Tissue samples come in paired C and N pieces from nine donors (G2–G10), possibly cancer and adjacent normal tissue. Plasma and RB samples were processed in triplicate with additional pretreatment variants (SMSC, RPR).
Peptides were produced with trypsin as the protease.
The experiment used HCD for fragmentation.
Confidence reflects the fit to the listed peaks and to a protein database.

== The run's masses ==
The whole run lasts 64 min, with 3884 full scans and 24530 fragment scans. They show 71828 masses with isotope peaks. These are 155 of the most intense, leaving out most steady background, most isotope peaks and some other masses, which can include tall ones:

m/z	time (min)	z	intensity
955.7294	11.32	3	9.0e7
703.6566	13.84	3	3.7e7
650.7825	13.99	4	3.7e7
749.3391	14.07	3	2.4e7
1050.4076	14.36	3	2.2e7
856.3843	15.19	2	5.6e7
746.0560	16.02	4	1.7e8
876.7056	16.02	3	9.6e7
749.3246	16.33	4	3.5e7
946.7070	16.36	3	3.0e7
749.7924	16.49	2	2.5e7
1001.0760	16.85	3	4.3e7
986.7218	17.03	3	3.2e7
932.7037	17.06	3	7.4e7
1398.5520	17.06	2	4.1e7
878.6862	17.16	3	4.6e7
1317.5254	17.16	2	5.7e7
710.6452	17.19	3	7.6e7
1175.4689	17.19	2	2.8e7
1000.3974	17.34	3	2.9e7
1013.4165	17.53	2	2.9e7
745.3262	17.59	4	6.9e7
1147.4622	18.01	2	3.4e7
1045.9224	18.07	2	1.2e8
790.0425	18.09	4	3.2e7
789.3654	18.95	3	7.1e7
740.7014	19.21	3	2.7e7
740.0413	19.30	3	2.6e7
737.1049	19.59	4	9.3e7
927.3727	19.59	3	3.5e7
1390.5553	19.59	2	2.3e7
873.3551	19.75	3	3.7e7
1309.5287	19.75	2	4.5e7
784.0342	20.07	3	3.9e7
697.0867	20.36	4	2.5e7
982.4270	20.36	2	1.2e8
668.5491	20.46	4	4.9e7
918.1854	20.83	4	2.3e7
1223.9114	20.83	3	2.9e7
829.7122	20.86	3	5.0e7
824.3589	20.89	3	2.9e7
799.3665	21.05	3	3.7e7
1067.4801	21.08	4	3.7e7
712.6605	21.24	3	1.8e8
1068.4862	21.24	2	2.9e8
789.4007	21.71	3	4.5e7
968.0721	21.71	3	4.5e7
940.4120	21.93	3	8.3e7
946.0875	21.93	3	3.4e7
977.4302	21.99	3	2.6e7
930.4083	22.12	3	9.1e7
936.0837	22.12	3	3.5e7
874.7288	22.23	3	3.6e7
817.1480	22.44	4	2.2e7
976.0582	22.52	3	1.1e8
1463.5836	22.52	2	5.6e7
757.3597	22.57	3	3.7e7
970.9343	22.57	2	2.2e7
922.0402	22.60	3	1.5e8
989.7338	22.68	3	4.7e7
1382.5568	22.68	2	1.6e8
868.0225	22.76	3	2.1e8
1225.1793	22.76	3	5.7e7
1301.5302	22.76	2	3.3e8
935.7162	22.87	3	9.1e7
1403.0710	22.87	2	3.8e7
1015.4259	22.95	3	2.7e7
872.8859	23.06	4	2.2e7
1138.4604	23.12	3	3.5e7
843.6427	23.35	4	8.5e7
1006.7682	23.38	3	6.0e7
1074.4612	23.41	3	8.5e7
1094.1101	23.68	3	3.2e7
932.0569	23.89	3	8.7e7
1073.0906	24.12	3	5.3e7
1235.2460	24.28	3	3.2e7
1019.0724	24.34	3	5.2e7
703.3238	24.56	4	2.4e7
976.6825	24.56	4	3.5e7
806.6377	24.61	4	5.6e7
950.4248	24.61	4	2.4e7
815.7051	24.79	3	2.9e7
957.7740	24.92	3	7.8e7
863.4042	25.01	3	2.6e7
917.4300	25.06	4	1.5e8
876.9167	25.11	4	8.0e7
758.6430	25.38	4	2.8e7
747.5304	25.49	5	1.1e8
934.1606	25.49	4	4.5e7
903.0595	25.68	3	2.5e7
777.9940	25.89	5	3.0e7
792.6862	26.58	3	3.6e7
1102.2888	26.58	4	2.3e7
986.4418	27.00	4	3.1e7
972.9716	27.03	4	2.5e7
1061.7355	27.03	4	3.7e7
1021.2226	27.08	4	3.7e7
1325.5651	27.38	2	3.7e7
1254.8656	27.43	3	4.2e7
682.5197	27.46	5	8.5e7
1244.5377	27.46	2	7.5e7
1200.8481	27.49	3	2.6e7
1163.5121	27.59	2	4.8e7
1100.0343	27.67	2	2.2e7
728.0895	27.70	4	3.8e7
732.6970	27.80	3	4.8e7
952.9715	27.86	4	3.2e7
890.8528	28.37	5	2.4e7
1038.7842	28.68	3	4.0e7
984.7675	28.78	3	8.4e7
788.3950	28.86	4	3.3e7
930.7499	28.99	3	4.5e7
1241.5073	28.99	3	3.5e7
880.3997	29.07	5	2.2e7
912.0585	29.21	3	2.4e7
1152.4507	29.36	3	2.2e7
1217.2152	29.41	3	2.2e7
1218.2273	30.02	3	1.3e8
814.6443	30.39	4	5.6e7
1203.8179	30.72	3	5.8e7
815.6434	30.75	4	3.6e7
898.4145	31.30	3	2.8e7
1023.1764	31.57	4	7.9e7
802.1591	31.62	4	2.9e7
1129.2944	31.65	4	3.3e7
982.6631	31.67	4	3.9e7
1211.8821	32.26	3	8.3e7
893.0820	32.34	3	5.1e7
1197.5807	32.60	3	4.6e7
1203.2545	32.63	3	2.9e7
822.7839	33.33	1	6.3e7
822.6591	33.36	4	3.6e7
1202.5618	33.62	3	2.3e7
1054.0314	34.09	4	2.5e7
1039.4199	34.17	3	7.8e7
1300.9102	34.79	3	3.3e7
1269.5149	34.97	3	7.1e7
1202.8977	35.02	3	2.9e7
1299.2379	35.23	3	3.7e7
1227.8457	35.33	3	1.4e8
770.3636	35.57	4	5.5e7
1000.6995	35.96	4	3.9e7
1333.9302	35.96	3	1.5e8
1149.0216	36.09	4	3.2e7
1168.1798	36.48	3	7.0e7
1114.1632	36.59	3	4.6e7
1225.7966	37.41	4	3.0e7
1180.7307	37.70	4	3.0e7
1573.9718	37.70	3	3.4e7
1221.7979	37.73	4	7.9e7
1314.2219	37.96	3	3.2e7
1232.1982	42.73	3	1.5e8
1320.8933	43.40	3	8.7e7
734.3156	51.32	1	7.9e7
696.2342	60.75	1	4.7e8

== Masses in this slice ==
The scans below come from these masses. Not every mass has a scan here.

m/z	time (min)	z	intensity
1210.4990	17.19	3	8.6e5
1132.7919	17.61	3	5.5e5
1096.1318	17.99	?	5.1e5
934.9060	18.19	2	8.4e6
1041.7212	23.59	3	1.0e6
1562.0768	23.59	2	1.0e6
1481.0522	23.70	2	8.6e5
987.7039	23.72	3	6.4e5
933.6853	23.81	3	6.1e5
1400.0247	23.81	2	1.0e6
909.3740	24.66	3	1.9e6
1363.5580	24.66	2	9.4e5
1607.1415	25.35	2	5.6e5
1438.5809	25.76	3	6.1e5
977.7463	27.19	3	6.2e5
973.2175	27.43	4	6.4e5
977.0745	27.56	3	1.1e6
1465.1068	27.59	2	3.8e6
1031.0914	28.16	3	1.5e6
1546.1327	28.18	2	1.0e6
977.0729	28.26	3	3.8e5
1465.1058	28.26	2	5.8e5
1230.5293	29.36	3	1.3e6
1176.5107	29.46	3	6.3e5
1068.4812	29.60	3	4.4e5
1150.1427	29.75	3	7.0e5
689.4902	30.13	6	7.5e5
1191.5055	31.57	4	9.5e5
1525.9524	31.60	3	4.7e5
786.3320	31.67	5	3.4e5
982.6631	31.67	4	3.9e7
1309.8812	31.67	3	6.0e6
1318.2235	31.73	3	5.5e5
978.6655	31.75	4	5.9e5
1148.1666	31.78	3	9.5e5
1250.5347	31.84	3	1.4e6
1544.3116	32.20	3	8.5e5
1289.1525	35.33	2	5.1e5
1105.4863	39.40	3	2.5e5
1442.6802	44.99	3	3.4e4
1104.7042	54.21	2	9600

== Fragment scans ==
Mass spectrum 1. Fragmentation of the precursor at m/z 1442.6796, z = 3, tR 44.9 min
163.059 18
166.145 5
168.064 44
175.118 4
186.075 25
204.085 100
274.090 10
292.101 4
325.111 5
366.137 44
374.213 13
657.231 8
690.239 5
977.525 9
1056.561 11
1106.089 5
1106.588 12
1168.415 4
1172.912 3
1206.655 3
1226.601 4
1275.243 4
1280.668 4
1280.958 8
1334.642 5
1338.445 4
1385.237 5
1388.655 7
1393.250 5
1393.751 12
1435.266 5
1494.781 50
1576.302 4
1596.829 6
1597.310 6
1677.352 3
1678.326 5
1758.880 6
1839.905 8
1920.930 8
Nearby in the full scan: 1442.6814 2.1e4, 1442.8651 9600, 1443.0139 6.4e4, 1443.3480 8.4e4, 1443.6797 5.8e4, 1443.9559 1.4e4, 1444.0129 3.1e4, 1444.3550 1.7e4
Suggested sequence: LNFSLVGTPLSAFGNLRPVLAEDAQR plus an N-glycan near 1541 Da; its composition is open
Match confidence: good, 90%
Labelled peaks:
168.06	HexNAc-2H2O
175.12	y1
186.08	HexNAc-H2O
204.09	HexNAc
366.14	HexHexNAc
374.21	y3
977.53	y18(2+)
1056.56	y20(2+)
1106.09	y21(2+)
1106.59	y21(2+) 13C
1206.66	b23(2+)
1226.60	Y5(3+)
1393.25	Y0(2+)
1393.75	Y0(2+) 13C
1494.78	Y1(2+)
1677.35	Y3(2+)

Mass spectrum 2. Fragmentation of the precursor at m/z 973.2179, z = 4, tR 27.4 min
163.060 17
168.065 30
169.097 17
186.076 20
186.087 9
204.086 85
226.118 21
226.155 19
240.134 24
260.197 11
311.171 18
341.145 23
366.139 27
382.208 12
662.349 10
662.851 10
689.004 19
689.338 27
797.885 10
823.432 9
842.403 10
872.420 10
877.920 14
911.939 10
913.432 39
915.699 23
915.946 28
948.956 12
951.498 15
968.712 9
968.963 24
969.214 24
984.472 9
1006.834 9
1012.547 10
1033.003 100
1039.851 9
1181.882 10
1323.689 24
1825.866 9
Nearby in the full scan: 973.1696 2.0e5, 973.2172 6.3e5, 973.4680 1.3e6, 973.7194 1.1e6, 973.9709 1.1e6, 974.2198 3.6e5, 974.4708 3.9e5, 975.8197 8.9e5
Suggested sequence: GSSPQN(deam)TTTPKPSVEGQQPAAAAAC(cam)EPVDHAQSESILK
Match confidence: speculative, 35%
Runners-up: GSSPQ(deam)NTTTPKPSVEGQQPAAAAAC(cam)EPVDHAQSESILK, speculative, 5%; GSSPQNTTTPKPSVEGQ(deam)QPAAAAAC(cam)EPVDHAQSESILK, speculative, 5%
The peaks do not settle the modification site.
Labelled peaks under the best match:
240.13	PAA internal
260.20	y2
311.17	PAAA internal
341.15	PQN(deam) internal
382.21	PAAAA internal
662.35	y12(2+)
662.85	y12(2+) 13C
689.00	y20(3+)
689.34	y20(3+) 13C
797.89	y14-H2O(2+)
842.40	y15(2+)
877.92	y16(2+)
913.43	b18(2+)
948.96	y18(2+)
968.71	prec-H2O(4+)
968.96	prec-NH3(4+)
969.21	prec-NH3(4+) 13C
984.47	y19(2+)
1012.55	y9
1033.00	b21(2+)
1323.69	y12
1825.87	b18

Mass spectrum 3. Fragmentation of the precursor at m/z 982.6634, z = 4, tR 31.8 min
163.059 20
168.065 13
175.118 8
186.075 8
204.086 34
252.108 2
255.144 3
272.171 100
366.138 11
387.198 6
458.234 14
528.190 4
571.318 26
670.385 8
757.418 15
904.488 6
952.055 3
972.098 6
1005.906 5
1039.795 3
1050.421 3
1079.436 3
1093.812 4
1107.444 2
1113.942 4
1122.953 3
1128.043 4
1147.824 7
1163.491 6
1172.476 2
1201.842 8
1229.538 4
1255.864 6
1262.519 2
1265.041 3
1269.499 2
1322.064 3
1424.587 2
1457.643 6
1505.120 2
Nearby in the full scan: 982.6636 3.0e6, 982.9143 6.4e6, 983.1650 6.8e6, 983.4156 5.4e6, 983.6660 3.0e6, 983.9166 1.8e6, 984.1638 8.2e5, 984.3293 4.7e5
Suggested sequence: HNN(HexNAc2Hex5)DTQHIWESDSNEFSVIADPR
Match confidence: good, 90%
Labelled peaks:
168.07	HexNAc-2H2O
175.12	y1
186.08	HexNAc-H2O
204.09	HexNAc
252.11	b2
255.14	y2-NH3
272.17	y2
366.14	HexHexNAc
387.20	y3
458.23	y4
528.19	Hex2HexNAc
571.32	y5
670.39	y6
757.42	y7
904.49	y8
972.10	Y1(3+)
1039.80	Y2(3+)
1093.81	Y3(3+)
1147.82	Y4(3+)
1201.84	Y5(3+)
1457.64	Y1(2+)

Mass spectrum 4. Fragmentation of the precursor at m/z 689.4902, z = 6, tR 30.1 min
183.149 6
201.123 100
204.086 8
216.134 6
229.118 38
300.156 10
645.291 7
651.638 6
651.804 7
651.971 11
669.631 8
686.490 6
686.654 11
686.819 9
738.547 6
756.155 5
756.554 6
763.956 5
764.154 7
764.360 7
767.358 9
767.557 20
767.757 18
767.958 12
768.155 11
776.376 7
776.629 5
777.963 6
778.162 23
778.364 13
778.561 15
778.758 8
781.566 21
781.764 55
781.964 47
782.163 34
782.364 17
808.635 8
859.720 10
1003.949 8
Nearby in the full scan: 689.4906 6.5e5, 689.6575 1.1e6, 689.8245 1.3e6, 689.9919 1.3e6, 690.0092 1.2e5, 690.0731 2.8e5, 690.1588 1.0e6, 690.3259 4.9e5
Suggested sequence: DIAGSGDGTQEVSKPLPSEGSLAEADHTAHEEMEAHTTVK
Match confidence: tentative, 60%
Labelled peaks:
201.12	a2
229.12	b2
300.16	b3
669.63	y18(3+)
686.49	prec-H2O(6+)
686.65	prec-NH3(6+)
686.82	prec-NH3(6+) 13C
859.72	y24(3+)
1003.95	y18(2+)

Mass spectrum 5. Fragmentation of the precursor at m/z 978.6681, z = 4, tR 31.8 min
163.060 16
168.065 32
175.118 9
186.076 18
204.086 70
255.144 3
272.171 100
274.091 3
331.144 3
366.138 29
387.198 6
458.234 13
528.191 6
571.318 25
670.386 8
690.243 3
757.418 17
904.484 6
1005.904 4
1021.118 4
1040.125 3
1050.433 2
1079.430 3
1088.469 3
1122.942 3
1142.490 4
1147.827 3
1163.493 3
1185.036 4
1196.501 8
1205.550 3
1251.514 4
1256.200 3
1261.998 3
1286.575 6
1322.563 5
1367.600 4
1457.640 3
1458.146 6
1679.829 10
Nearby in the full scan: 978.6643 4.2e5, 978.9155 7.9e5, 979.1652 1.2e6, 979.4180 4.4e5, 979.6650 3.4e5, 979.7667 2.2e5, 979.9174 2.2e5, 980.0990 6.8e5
Suggested sequence: HNN(HexNAc2Hex4Fuc1)DTQHIWESDSNEFSVIADPR
Match confidence: good, 90%
Labelled peaks:
168.07	HexNAc-2H2O
175.12	y1
186.08	HexNAc-H2O
204.09	HexNAc
255.14	y2-NH3
272.17	y2
366.14	HexHexNAc
387.20	y3
458.23	y4
528.19	Hex2HexNAc
571.32	y5
670.39	y6
757.42	y7
904.48	y8
1088.47	Y2+Fuc(3+)
1147.83	Y4(3+)
1457.64	Y1(2+)
1458.15	Y1(2+) 13C

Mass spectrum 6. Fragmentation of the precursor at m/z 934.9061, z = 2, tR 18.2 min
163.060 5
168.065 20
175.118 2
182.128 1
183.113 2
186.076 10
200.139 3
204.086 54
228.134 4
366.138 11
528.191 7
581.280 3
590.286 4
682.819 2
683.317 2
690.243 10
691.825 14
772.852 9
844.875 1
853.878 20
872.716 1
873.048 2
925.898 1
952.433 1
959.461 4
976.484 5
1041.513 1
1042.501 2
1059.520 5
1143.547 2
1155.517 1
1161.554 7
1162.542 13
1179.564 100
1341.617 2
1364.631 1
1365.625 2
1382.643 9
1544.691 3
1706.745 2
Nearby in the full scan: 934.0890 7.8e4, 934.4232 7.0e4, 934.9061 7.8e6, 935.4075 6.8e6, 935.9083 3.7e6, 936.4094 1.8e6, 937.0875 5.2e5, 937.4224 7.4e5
Suggested sequence: QVVEN(HexNAc2Hex2Fuc1)M(ox)TR
Match confidence: good, 90%
Labelled peaks:
168.07	HexNAc-2H2O
175.12	y1
186.08	HexNAc-H2O
200.14	a2
204.09	HexNAc
228.13	b2
366.14	HexHexNAc
528.19	Hex2HexNAc
772.85	Y2+Fuc(2+)
1341.62	Y1+Fuc
1544.69	Y2+Fuc

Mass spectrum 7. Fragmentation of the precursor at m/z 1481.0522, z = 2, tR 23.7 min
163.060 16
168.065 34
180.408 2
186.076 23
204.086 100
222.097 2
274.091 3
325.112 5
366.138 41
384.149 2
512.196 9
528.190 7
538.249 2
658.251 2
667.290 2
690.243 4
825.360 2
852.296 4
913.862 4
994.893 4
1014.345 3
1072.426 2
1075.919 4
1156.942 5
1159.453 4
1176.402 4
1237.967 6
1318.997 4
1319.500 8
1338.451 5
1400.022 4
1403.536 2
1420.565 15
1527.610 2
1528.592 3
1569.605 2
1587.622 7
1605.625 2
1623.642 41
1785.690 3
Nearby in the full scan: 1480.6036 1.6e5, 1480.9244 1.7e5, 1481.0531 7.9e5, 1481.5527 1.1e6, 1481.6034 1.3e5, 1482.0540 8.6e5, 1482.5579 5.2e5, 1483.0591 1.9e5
Suggested sequence: NFSSC(cam)SAEDFEK with an N-glycan of about 1541 Da, composition not settled
Match confidence: good, 90%
Labelled peaks:
168.07	HexNAc-2H2O
186.08	HexNAc-H2O
204.09	HexNAc
366.14	HexHexNAc
528.19	Hex2HexNAc
538.25	y4
667.29	y5
825.36	y7
913.86	Y2(2+)
994.89	Y3(2+)
1072.43	y9
1075.92	Y4(2+)
1156.94	Y5(2+)
1159.45	y10
1420.57	Y0
1623.64	Y1

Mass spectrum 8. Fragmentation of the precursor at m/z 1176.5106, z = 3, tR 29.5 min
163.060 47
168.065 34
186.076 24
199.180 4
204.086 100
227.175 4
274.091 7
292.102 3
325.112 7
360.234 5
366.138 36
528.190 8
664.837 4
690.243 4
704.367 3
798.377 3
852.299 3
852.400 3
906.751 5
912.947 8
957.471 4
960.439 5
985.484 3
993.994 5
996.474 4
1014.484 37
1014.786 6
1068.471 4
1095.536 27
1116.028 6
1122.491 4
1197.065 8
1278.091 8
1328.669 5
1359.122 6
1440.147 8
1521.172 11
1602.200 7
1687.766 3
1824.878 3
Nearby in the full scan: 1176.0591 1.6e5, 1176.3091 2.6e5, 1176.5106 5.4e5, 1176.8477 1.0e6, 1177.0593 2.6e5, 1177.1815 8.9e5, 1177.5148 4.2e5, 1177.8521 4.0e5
Suggested sequence: no peptide assigned

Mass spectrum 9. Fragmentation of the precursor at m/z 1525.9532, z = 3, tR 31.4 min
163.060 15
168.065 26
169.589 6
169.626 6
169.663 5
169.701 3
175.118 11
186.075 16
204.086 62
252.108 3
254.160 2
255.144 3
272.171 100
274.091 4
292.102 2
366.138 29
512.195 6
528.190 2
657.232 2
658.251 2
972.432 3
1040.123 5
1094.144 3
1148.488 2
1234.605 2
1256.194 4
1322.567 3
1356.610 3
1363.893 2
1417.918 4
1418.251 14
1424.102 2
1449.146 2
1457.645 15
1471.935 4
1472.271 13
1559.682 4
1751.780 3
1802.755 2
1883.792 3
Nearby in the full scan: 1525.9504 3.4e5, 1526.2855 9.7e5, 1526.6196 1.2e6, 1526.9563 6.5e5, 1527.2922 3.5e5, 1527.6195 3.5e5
Suggested sequence: no peptide assigned

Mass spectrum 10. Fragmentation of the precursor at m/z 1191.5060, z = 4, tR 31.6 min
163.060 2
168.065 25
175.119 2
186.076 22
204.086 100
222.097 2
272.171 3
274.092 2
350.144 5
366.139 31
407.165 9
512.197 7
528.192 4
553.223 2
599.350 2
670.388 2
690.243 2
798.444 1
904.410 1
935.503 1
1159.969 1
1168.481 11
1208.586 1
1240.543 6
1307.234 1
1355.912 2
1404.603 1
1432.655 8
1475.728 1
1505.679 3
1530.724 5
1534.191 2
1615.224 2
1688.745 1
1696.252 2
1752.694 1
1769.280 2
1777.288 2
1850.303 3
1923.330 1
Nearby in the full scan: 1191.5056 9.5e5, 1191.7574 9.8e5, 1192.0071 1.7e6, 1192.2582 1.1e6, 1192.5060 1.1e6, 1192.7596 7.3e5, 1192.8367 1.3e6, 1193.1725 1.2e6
Suggested sequence: ANDSDQGANAEIEYTFHQAPEVVR carrying about 2102 Da of N-glycan of unsettled composition
Match confidence: good, 90%
Labelled peaks:
168.07	HexNAc-2H2O
175.12	y1
186.08	HexNAc-H2O
204.09	HexNAc
366.14	HexHexNAc
512.20	HexHexNAcFuc
528.19	Hex2HexNAc
599.35	y5
670.39	y6
798.44	y7
935.50	y8
1168.48	b12-H2O
1432.66	Y1(2+)
1475.73	y12
1505.68	Y1+Fuc(2+)
1534.19	Y2(2+)
1615.22	Y3(2+)
1696.25	Y4(2+)

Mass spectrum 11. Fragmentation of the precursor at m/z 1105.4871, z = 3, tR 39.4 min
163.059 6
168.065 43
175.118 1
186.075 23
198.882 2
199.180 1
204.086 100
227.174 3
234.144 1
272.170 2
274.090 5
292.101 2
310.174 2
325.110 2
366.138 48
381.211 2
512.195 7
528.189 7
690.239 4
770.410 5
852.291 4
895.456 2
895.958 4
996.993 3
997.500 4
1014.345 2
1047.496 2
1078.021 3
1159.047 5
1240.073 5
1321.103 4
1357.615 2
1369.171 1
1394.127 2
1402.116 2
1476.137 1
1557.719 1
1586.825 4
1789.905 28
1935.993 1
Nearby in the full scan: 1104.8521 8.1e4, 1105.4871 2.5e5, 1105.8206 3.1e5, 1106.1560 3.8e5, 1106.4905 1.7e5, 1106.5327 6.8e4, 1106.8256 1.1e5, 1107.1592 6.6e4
Suggested sequence: ILFWAQNFSVAYK, glycosylated (about 1728 Da of glycan, composition uncertain)
Match confidence: good, 90%
Labelled peaks:
168.07	HexNAc-2H2O
186.08	HexNAc-H2O
199.18	a2
204.09	HexNAc
227.17	b2
310.17	y2
366.14	HexHexNAc
381.21	y3
512.20	HexHexNAcFuc
528.19	Hex2HexNAc
895.46	Y1(2+)
895.96	Y1(2+) 13C
996.99	Y2(2+)
997.50	Y2(2+) 13C
1078.02	Y3(2+)
1159.05	Y4(2+)
1240.07	Y5(2+)
1586.83	Y0
1789.91	Y1
1935.99	Y1+Fuc

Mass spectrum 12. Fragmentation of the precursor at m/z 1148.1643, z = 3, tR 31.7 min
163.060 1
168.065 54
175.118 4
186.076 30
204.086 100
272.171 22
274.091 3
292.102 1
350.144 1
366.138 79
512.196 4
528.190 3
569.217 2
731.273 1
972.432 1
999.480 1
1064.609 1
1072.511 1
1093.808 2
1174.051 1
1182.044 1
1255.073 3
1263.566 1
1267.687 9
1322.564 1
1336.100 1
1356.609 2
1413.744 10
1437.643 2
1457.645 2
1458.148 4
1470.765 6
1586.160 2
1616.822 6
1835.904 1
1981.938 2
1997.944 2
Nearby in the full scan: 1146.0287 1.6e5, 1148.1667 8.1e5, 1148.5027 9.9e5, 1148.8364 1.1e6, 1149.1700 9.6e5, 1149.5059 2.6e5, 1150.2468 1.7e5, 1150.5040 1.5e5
Suggested sequence: none found

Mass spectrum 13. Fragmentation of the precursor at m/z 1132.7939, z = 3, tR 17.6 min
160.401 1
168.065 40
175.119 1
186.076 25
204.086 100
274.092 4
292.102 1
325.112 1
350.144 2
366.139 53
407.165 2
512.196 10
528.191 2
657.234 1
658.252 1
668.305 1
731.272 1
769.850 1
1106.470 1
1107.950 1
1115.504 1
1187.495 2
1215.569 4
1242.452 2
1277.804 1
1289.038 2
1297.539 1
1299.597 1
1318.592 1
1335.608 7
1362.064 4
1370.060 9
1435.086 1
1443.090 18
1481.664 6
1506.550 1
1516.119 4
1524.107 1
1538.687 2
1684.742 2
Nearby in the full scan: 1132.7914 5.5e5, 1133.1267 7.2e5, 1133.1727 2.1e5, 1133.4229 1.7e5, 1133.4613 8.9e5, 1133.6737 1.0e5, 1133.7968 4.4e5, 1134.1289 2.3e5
Suggested sequence: no confident match

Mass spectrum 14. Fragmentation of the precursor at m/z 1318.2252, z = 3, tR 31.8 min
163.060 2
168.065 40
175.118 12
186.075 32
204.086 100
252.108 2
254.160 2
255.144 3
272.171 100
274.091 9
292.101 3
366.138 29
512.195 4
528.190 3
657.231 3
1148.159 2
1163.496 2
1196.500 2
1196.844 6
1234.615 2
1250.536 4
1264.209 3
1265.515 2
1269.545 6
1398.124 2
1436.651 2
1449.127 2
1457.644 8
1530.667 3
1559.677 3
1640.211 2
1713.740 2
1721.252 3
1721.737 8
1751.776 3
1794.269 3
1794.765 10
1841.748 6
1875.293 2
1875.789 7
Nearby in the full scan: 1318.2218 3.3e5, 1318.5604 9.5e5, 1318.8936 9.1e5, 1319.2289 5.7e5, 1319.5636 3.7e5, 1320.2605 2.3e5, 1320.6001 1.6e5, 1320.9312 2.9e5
Suggested sequence: HNNDTQHIWESDSNEFSVIADPR carrying about 1241 Da of N-glycan of unsettled composition
Match confidence: good, 90%
Labelled peaks:
168.07	HexNAc-2H2O
175.12	y1
186.08	HexNAc-H2O
204.09	HexNAc
252.11	b2
254.16	y2-H2O
255.14	y2-NH3
272.17	y2
366.14	HexHexNAc
512.20	HexHexNAcFuc
528.19	Hex2HexNAc
1436.65	y13
1457.64	Y1(2+)
1530.67	Y1+Fuc(2+)
1640.21	Y3(2+)
1751.78	y15

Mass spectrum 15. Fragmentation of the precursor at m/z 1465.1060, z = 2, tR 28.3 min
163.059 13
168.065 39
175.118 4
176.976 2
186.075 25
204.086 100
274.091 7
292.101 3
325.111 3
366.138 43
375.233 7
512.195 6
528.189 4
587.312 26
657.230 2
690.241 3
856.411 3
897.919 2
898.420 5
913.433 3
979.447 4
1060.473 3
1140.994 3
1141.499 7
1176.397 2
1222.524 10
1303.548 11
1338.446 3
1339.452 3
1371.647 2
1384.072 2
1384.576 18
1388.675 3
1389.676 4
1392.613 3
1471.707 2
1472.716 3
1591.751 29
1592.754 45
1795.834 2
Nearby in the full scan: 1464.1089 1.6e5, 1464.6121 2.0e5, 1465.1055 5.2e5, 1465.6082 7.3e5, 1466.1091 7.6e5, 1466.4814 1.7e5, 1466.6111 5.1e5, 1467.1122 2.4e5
Suggested sequence: LNFTGPGDPDSIR, glycosylated (about 1541 Da of glycan, composition uncertain)
Match confidence: good, 90%
Labelled peaks:
168.07	HexNAc-2H2O
175.12	y1
186.08	HexNAc-H2O
204.09	HexNAc
366.14	HexHexNAc
375.23	y3
528.19	Hex2HexNAc
587.31	y5
856.41	y8
897.92	Y2(2+)
913.43	y9
1140.99	Y5(2+)
1141.50	Y5(2+) 13C
1388.68	Y0
1389.68	Y0 13C
1591.75	Y1
1592.75	Y1 13C

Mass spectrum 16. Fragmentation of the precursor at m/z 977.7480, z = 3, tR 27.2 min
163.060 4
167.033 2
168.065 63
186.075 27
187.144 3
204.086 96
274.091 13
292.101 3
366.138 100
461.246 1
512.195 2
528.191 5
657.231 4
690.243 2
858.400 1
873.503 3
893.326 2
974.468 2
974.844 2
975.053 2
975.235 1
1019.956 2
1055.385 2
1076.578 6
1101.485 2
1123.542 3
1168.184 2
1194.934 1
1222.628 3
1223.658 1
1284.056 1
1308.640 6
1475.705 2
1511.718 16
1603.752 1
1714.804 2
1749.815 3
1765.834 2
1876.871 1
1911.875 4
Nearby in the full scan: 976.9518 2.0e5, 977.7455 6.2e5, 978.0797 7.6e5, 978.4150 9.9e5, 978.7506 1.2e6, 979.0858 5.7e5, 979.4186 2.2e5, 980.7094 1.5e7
Suggested sequence: no confident match

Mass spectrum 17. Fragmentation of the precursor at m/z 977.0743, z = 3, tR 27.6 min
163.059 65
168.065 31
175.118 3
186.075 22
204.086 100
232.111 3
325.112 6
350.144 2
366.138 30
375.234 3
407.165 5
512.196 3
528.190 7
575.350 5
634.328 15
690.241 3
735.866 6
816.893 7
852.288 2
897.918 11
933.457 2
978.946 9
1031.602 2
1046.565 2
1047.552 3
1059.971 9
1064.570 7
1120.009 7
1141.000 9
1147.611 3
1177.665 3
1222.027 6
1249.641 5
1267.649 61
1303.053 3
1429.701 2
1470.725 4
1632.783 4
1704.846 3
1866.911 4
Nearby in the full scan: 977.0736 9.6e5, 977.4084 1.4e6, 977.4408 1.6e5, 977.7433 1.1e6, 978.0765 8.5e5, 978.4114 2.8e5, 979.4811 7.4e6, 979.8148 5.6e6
Suggested sequence: EFNVTVTVR, glycosylated (about 1865 Da of glycan, composition uncertain)
Match confidence: good, 90%
Labelled peaks:
168.07	HexNAc-2H2O
175.12	y1
186.08	HexNAc-H2O
204.09	HexNAc
366.14	HexHexNAc
375.23	y3
528.19	Hex2HexNAc
575.35	y5
634.33	Y1(2+)
735.87	Y2(2+)
816.89	Y3(2+)
897.92	Y4(2+)
978.95	Y5(2+)
1064.57	Y0
1267.65	Y1
1470.73	Y2
1632.78	Y3

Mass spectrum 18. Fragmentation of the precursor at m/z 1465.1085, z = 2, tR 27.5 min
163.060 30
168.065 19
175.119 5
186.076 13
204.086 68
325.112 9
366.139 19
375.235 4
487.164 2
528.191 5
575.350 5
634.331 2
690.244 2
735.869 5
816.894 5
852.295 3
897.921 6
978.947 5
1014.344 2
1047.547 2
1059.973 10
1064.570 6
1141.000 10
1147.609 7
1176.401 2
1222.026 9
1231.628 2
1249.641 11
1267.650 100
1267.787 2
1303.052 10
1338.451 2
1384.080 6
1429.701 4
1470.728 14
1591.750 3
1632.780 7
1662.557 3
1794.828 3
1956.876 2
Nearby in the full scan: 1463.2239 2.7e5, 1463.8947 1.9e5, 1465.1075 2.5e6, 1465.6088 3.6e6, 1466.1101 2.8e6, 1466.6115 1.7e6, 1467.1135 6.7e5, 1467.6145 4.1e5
Suggested sequence: EFNVTVTVR carrying about 1865 Da of N-glycan of unsettled composition
Match confidence: good, 90%
Labelled peaks:
168.07	HexNAc-2H2O
175.12	y1
186.08	HexNAc-H2O
204.09	HexNAc
366.14	HexHexNAc
375.24	y3
528.19	Hex2HexNAc
575.35	y5
634.33	Y1(2+)
735.87	Y2(2+)
816.89	Y3(2+)
897.92	Y4(2+)
978.95	Y5(2+)
1064.57	Y0
1267.65	Y1
1470.73	Y2
1632.78	Y3
1794.83	Y4
1956.88	Y5

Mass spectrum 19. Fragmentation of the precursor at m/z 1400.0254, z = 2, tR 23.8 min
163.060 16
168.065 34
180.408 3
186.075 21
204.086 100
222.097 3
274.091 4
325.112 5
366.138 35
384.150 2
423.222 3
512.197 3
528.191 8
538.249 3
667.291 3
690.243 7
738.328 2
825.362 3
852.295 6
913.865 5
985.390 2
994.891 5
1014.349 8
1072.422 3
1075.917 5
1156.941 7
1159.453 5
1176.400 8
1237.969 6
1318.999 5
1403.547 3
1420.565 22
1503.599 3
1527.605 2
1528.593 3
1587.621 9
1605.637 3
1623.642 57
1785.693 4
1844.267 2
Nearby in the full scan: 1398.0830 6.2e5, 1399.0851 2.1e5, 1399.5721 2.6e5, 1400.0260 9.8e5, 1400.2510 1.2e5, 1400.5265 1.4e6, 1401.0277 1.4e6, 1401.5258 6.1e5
Suggested sequence: NFSSC(cam)SAEDFEK plus an N-glycan near 1378 Da; its composition is open
Match confidence: good, 90%
Labelled peaks:
168.07	HexNAc-2H2O
186.08	HexNAc-H2O
204.09	HexNAc
366.14	HexHexNAc
423.22	y3
528.19	Hex2HexNAc
538.25	y4
667.29	y5
738.33	y6
825.36	y7
913.87	Y2(2+)
985.39	y8
994.89	Y3(2+)
1072.42	y9
1075.92	Y4(2+)
1156.94	Y5(2+)
1159.45	y10
1420.57	Y0
1623.64	Y1

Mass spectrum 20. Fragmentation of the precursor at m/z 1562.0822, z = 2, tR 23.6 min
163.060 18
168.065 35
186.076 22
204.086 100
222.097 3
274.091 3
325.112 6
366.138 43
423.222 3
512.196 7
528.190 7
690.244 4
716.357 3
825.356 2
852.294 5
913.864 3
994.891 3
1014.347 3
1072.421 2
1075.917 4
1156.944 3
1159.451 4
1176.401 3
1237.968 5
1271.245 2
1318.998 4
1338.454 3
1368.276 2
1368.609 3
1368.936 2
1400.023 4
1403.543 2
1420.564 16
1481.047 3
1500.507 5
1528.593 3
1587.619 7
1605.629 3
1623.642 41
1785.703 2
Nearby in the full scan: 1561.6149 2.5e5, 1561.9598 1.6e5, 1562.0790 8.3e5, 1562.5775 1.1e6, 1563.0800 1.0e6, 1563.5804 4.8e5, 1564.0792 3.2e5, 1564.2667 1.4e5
Suggested sequence: NFSSC(cam)SAEDFEK carrying about 1703 Da of N-glycan of unsettled composition
Match confidence: good, 90%
Labelled peaks:
168.07	HexNAc-2H2O
186.08	HexNAc-H2O
204.09	HexNAc
366.14	HexHexNAc
423.22	y3
528.19	Hex2HexNAc
825.36	y7
913.86	Y2(2+)
994.89	Y3(2+)
1072.42	y9
1075.92	Y4(2+)
1156.94	Y5(2+)
1159.45	y10
1420.56	Y0
1623.64	Y1

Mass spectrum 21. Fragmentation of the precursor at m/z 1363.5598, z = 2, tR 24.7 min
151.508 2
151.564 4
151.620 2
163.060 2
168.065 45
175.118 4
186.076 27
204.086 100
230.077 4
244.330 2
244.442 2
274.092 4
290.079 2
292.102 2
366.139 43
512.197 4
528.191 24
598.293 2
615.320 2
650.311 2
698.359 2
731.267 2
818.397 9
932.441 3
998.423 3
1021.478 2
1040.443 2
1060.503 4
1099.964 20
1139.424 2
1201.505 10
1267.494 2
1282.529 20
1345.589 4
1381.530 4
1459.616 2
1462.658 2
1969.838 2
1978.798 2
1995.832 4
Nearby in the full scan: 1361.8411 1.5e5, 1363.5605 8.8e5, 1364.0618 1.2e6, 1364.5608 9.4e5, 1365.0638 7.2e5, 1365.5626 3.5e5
Suggested sequence: NDAGSYEC(cam)EIQNPASANR carrying about 730 Da of N-glycan of unsettled composition
Match confidence: good, 90%
Labelled peaks:
168.07	HexNAc-2H2O
175.12	y1
186.08	HexNAc-H2O
204.09	HexNAc
230.08	b2
290.08	EC(cam) internal
366.14	HexHexNAc
528.19	Hex2HexNAc
598.29	y6-NH3
615.32	y6
998.42	Y0(2+)
1099.96	Y1(2+)
1139.42	b10
1201.51	Y2(2+)
1267.49	b11
1282.53	Y3(2+)
1381.53	b12
1995.83	Y0

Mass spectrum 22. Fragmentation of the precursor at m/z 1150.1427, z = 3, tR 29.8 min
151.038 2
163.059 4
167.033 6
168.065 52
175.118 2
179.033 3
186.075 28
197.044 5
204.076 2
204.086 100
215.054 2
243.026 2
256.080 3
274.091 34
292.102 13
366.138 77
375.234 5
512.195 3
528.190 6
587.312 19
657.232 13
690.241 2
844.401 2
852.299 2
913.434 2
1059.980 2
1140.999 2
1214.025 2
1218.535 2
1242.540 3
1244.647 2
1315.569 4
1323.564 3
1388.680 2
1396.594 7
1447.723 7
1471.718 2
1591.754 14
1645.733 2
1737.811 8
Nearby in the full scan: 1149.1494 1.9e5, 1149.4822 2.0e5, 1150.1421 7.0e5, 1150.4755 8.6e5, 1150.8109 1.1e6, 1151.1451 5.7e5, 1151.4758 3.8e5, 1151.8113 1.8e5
Suggested sequence: LN(HexNAc4Hex5Fuc1NeuAc1)FTGPGDPDSIR
Match confidence: good, 90%
Labelled peaks:
168.07	HexNAc-2H2O
175.12	y1
186.08	HexNAc-H2O
204.09	HexNAc
274.09	NeuAc-H2O
292.10	NeuAc
366.14	HexHexNAc
375.23	y3
512.20	HexHexNAcFuc
528.19	Hex2HexNAc
587.31	y5
657.23	HexHexNAcNeuAc
913.43	y9
1059.98	Y4(2+)
1141.00	Y5(2+)
1388.68	Y0
1591.75	Y1
1737.81	Y1+Fuc

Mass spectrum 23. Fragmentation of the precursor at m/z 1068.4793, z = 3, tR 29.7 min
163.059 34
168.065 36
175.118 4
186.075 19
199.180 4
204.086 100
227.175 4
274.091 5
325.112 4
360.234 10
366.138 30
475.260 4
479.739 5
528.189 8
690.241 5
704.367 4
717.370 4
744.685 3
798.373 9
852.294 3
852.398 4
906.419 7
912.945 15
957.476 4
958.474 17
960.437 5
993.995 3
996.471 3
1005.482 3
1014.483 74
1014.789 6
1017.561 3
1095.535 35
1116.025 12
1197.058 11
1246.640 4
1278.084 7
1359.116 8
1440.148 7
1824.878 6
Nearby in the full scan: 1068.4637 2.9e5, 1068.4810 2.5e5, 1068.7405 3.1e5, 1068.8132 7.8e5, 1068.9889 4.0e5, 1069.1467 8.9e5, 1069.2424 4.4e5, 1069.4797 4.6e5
Suggested sequence: no confident match

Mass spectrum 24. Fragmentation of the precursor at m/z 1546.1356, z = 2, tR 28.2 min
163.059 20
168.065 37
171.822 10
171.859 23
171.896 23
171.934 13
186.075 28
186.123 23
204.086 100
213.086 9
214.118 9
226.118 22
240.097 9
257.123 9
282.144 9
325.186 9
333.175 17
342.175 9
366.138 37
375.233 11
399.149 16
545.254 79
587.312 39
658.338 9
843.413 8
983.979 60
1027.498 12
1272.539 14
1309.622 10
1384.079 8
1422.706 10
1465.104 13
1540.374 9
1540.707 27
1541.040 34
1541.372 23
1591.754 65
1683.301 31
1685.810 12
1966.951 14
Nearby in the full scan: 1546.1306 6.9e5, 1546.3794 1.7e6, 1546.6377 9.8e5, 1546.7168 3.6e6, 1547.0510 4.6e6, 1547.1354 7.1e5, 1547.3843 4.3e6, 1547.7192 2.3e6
Suggested sequence: unidentified

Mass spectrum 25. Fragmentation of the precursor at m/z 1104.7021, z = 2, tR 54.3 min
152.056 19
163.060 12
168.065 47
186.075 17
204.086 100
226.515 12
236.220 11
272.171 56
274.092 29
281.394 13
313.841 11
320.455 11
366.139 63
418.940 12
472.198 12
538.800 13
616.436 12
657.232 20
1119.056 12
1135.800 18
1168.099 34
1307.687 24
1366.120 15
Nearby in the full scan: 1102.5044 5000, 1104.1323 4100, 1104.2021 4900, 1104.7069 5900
Suggested sequence: LLLLLLLVFPATVLFRGGPR
Match confidence: tentative, 60%
Labelled peaks:
272.17	y2
1135.80	b10

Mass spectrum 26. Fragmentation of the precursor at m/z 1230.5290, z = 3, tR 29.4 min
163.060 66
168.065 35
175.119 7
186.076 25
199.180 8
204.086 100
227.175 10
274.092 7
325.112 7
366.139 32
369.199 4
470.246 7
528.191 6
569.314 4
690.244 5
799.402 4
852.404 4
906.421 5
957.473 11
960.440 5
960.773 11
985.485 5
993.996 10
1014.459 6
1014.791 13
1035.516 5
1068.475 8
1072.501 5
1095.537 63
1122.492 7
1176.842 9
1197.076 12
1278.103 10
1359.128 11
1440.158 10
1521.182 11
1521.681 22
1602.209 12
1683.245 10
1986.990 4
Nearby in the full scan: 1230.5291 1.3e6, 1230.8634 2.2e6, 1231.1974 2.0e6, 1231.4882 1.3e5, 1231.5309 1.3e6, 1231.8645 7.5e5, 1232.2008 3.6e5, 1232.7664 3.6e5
Suggested sequence: ILLTC(cam)SLNDSATEVTGHR with an N-glycan of about 1703 Da, composition not settled
Match confidence: good, 90%
Labelled peaks:
168.07	HexNAc-2H2O
175.12	y1
186.08	HexNAc-H2O
199.18	a2
204.09	HexNAc
227.18	b2
366.14	HexHexNAc
369.20	y3
470.25	y4
528.19	Hex2HexNAc
569.31	y5
799.40	y7
852.40	Y3(3+)
906.42	Y4(3+)
957.47	y9
960.44	Y5(3+)
960.77	Y5(3+) 13C
994.00	Y0(2+)
1072.50	y10
1095.54	Y1(2+)
1197.08	Y2(2+)
1278.10	Y3(2+)
1359.13	Y4(2+)
1440.16	Y5(2+)
1986.99	Y0

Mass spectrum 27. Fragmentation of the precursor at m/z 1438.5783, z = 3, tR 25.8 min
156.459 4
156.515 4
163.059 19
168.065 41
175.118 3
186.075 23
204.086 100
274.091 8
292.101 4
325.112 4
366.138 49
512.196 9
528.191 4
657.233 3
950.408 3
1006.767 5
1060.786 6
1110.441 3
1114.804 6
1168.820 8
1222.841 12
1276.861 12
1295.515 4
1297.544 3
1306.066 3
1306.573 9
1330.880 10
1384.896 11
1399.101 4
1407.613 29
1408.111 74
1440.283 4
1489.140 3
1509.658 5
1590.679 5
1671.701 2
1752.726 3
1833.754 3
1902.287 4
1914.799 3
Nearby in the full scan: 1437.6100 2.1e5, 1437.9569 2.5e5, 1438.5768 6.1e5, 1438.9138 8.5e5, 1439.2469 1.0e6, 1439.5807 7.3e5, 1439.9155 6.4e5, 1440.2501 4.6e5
Suggested sequence: not identified

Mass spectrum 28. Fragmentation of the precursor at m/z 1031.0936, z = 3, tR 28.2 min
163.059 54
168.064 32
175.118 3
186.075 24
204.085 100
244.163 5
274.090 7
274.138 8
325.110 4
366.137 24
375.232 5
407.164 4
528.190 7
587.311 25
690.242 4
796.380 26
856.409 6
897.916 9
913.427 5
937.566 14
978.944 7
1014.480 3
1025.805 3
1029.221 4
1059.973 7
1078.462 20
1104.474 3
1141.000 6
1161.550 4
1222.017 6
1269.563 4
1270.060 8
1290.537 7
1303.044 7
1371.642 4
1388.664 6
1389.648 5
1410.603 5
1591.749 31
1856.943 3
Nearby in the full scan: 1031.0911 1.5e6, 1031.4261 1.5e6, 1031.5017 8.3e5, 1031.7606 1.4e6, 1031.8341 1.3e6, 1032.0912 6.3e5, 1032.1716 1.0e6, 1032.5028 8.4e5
Suggested sequence: LNFTGPGDPDSIR, glycosylated (about 1703 Da of glycan, composition uncertain)
Match confidence: good, 90%
Labelled peaks:
168.06	HexNAc-2H2O
175.12	y1
186.08	HexNAc-H2O
204.09	HexNAc
366.14	HexHexNAc
375.23	y3
528.19	Hex2HexNAc
587.31	y5
796.38	Y1(2+)
856.41	y8
897.92	Y2(2+)
913.43	y9
978.94	Y3(2+)
1014.48	y10
1059.97	Y4(2+)
1141.00	Y5(2+)
1161.55	y11
1388.66	Y0
1591.75	Y1

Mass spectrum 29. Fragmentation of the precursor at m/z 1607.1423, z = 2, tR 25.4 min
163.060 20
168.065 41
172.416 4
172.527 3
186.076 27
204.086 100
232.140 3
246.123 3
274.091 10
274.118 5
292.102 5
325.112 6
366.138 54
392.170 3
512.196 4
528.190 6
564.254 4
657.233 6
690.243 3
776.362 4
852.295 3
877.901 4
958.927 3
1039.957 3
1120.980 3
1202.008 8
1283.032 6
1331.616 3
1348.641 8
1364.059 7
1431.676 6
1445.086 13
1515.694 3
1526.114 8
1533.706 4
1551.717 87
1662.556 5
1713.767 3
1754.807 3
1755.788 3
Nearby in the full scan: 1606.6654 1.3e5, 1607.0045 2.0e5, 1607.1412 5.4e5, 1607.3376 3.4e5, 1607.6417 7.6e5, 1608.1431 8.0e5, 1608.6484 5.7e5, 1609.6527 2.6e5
Suggested sequence: SWVQGNLTAC(cam)GR plus an N-glycan near 1865 Da; its composition is open
Match confidence: good, 90%
Labelled peaks:
168.07	HexNAc-2H2O
186.08	HexNAc-H2O
204.09	HexNAc
232.14	y2
246.12	a2
274.12	b2
366.14	HexHexNAc
392.17	y3
528.19	Hex2HexNAc
564.25	y5
776.36	Y1(2+)
877.90	Y2(2+)
958.93	Y3(2+)
1039.96	Y4(2+)
1120.98	Y5(2+)
1348.64	Y0
1551.72	Y1
1754.81	Y2

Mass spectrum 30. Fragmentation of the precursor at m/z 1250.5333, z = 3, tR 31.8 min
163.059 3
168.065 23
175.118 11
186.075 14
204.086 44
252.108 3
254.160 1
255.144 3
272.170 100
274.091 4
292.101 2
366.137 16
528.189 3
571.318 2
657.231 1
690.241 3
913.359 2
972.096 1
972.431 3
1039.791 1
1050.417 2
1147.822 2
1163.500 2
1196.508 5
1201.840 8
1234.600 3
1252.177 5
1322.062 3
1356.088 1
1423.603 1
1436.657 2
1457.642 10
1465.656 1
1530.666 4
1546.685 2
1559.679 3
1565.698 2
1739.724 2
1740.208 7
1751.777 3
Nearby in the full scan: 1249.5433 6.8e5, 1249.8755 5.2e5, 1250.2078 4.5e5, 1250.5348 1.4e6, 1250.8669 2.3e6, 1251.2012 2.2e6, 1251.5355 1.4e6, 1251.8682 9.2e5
Suggested sequence: HNNDTQHIWESDSNEFSVIADPR with an N-glycan of about 1038 Da, composition not settled
Match confidence: good, 90%
Labelled peaks:
168.07	HexNAc-2H2O
175.12	y1
186.08	HexNAc-H2O
204.09	HexNAc
252.11	b2
254.16	y2-H2O
255.14	y2-NH3
272.17	y2
366.14	HexHexNAc
528.19	Hex2HexNAc
571.32	y5
972.10	Y1(3+)
972.43	Y1(3+) 13C
1039.79	Y2(3+)
1147.82	Y4(3+)
1201.84	Y5(3+)
1234.60	y11
1436.66	y13
1457.64	Y1(2+)
1530.67	Y1+Fuc(2+)
1565.70	y14
1751.78	y15

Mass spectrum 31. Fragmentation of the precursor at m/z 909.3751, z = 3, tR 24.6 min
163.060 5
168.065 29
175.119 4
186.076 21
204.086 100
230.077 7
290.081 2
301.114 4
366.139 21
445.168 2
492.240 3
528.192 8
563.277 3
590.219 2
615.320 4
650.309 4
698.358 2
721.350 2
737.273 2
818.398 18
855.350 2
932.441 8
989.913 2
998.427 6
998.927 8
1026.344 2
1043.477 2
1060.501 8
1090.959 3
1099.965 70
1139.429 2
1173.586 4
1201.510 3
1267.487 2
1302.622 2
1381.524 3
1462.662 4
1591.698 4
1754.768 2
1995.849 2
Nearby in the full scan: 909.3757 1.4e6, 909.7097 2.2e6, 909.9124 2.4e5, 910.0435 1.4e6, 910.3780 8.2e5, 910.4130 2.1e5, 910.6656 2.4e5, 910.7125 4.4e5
Suggested sequence: NDAGSYEC(cam)EIQNPASAN(HexNAc2Hex2)R
Match confidence: good, 90%
Labelled peaks:
168.07	HexNAc-2H2O
175.12	y1
186.08	HexNAc-H2O
204.09	HexNAc
230.08	b2
290.08	EC(cam) internal
301.11	b3
366.14	HexHexNAc
445.17	b5
528.19	Hex2HexNAc
590.22	b6-H2O
615.32	y6
737.27	b7
855.35	Y3(3+)
998.43	Y0(2+)
998.93	Y0(2+) 13C
1026.34	b9
1099.97	Y1(2+)
1139.43	b10
1201.51	Y2(2+)
1267.49	b11
1381.52	b12
1995.85	Y0

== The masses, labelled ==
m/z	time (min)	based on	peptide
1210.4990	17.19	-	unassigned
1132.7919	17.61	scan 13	unassigned
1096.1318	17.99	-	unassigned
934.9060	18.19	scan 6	QVVEN(HexNAc2Hex2Fuc1)M(ox)TR
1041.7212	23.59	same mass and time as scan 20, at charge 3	NFSSC(cam)SAEDFEK with an N-glycan of about 1703 Da, composition not settled
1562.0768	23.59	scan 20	NFSSC(cam)SAEDFEK with an N-glycan of about 1703 Da, composition not settled
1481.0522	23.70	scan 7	NFSSC(cam)SAEDFEK, glycosylated (about 1541 Da of glycan, composition uncertain)
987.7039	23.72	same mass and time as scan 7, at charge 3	NFSSC(cam)SAEDFEK carrying about 1541 Da of N-glycan of unsettled composition
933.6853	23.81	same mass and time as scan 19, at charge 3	NFSSC(cam)SAEDFEK plus an N-glycan near 1378 Da; its composition is open
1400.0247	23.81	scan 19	NFSSC(cam)SAEDFEK plus an N-glycan near 1378 Da; its composition is open
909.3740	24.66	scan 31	NDAGSYEC(cam)EIQNPASAN(HexNAc2Hex2)R
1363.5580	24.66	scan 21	NDAGSYEC(cam)EIQNPASANR plus an N-glycan near 730 Da; its composition is open
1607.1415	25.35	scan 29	SWVQGNLTAC(cam)GR plus an N-glycan near 1865 Da; its composition is open
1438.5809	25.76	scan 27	unassigned
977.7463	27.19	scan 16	unassigned
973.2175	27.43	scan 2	GSSPQN(deam)TTTPKPSVEGQQPAAAAAC(cam)EPVDHAQSESILK (only a guess)
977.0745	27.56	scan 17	EFNVTVTVR plus an N-glycan near 1865 Da; its composition is open
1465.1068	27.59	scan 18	EFNVTVTVR plus an N-glycan near 1865 Da; its composition is open
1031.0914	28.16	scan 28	LNFTGPGDPDSIR plus an N-glycan near 1703 Da; its composition is open
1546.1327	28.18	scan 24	unassigned
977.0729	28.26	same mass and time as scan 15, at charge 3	LNFTGPGDPDSIR carrying about 1541 Da of N-glycan of unsettled composition
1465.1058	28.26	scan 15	LNFTGPGDPDSIR carrying about 1541 Da of N-glycan of unsettled composition
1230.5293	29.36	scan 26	ILLTC(cam)SLNDSATEVTGHR carrying about 1703 Da of N-glycan of unsettled composition
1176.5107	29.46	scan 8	unassigned
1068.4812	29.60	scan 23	unassigned
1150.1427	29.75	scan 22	LN(HexNAc4Hex5Fuc1NeuAc1)FTGPGDPDSIR
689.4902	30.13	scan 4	DIAGSGDGTQEVSKPLPSEGSLAEADHTAHEEMEAHTTVK (uncertain)
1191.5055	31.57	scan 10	ANDSDQGANAEIEYTFHQAPEVVR carrying about 2102 Da of N-glycan of unsettled composition
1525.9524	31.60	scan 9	unassigned
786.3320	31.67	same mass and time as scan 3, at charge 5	HNN(HexNAc2Hex5)DTQHIWESDSNEFSVIADPR
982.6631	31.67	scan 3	HNN(HexNAc2Hex5)DTQHIWESDSNEFSVIADPR
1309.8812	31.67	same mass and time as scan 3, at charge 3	HNN(HexNAc2Hex5)DTQHIWESDSNEFSVIADPR
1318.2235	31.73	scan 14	HNNDTQHIWESDSNEFSVIADPR carrying about 1241 Da of N-glycan of unsettled composition
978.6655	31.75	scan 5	HNN(HexNAc2Hex4Fuc1)DTQHIWESDSNEFSVIADPR
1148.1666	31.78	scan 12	unassigned
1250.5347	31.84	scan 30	HNNDTQHIWESDSNEFSVIADPR, glycosylated (about 1038 Da of glycan, composition uncertain)
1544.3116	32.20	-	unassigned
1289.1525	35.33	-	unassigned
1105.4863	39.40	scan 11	ILFWAQNFSVAYK plus an N-glycan near 1728 Da; its composition is open
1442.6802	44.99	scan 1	LNFSLVGTPLSAFGNLRPVLAEDAQR plus an N-glycan near 1541 Da; its composition is open
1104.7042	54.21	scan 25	LLLLLLLVFPATVLFRGGPR (uncertain)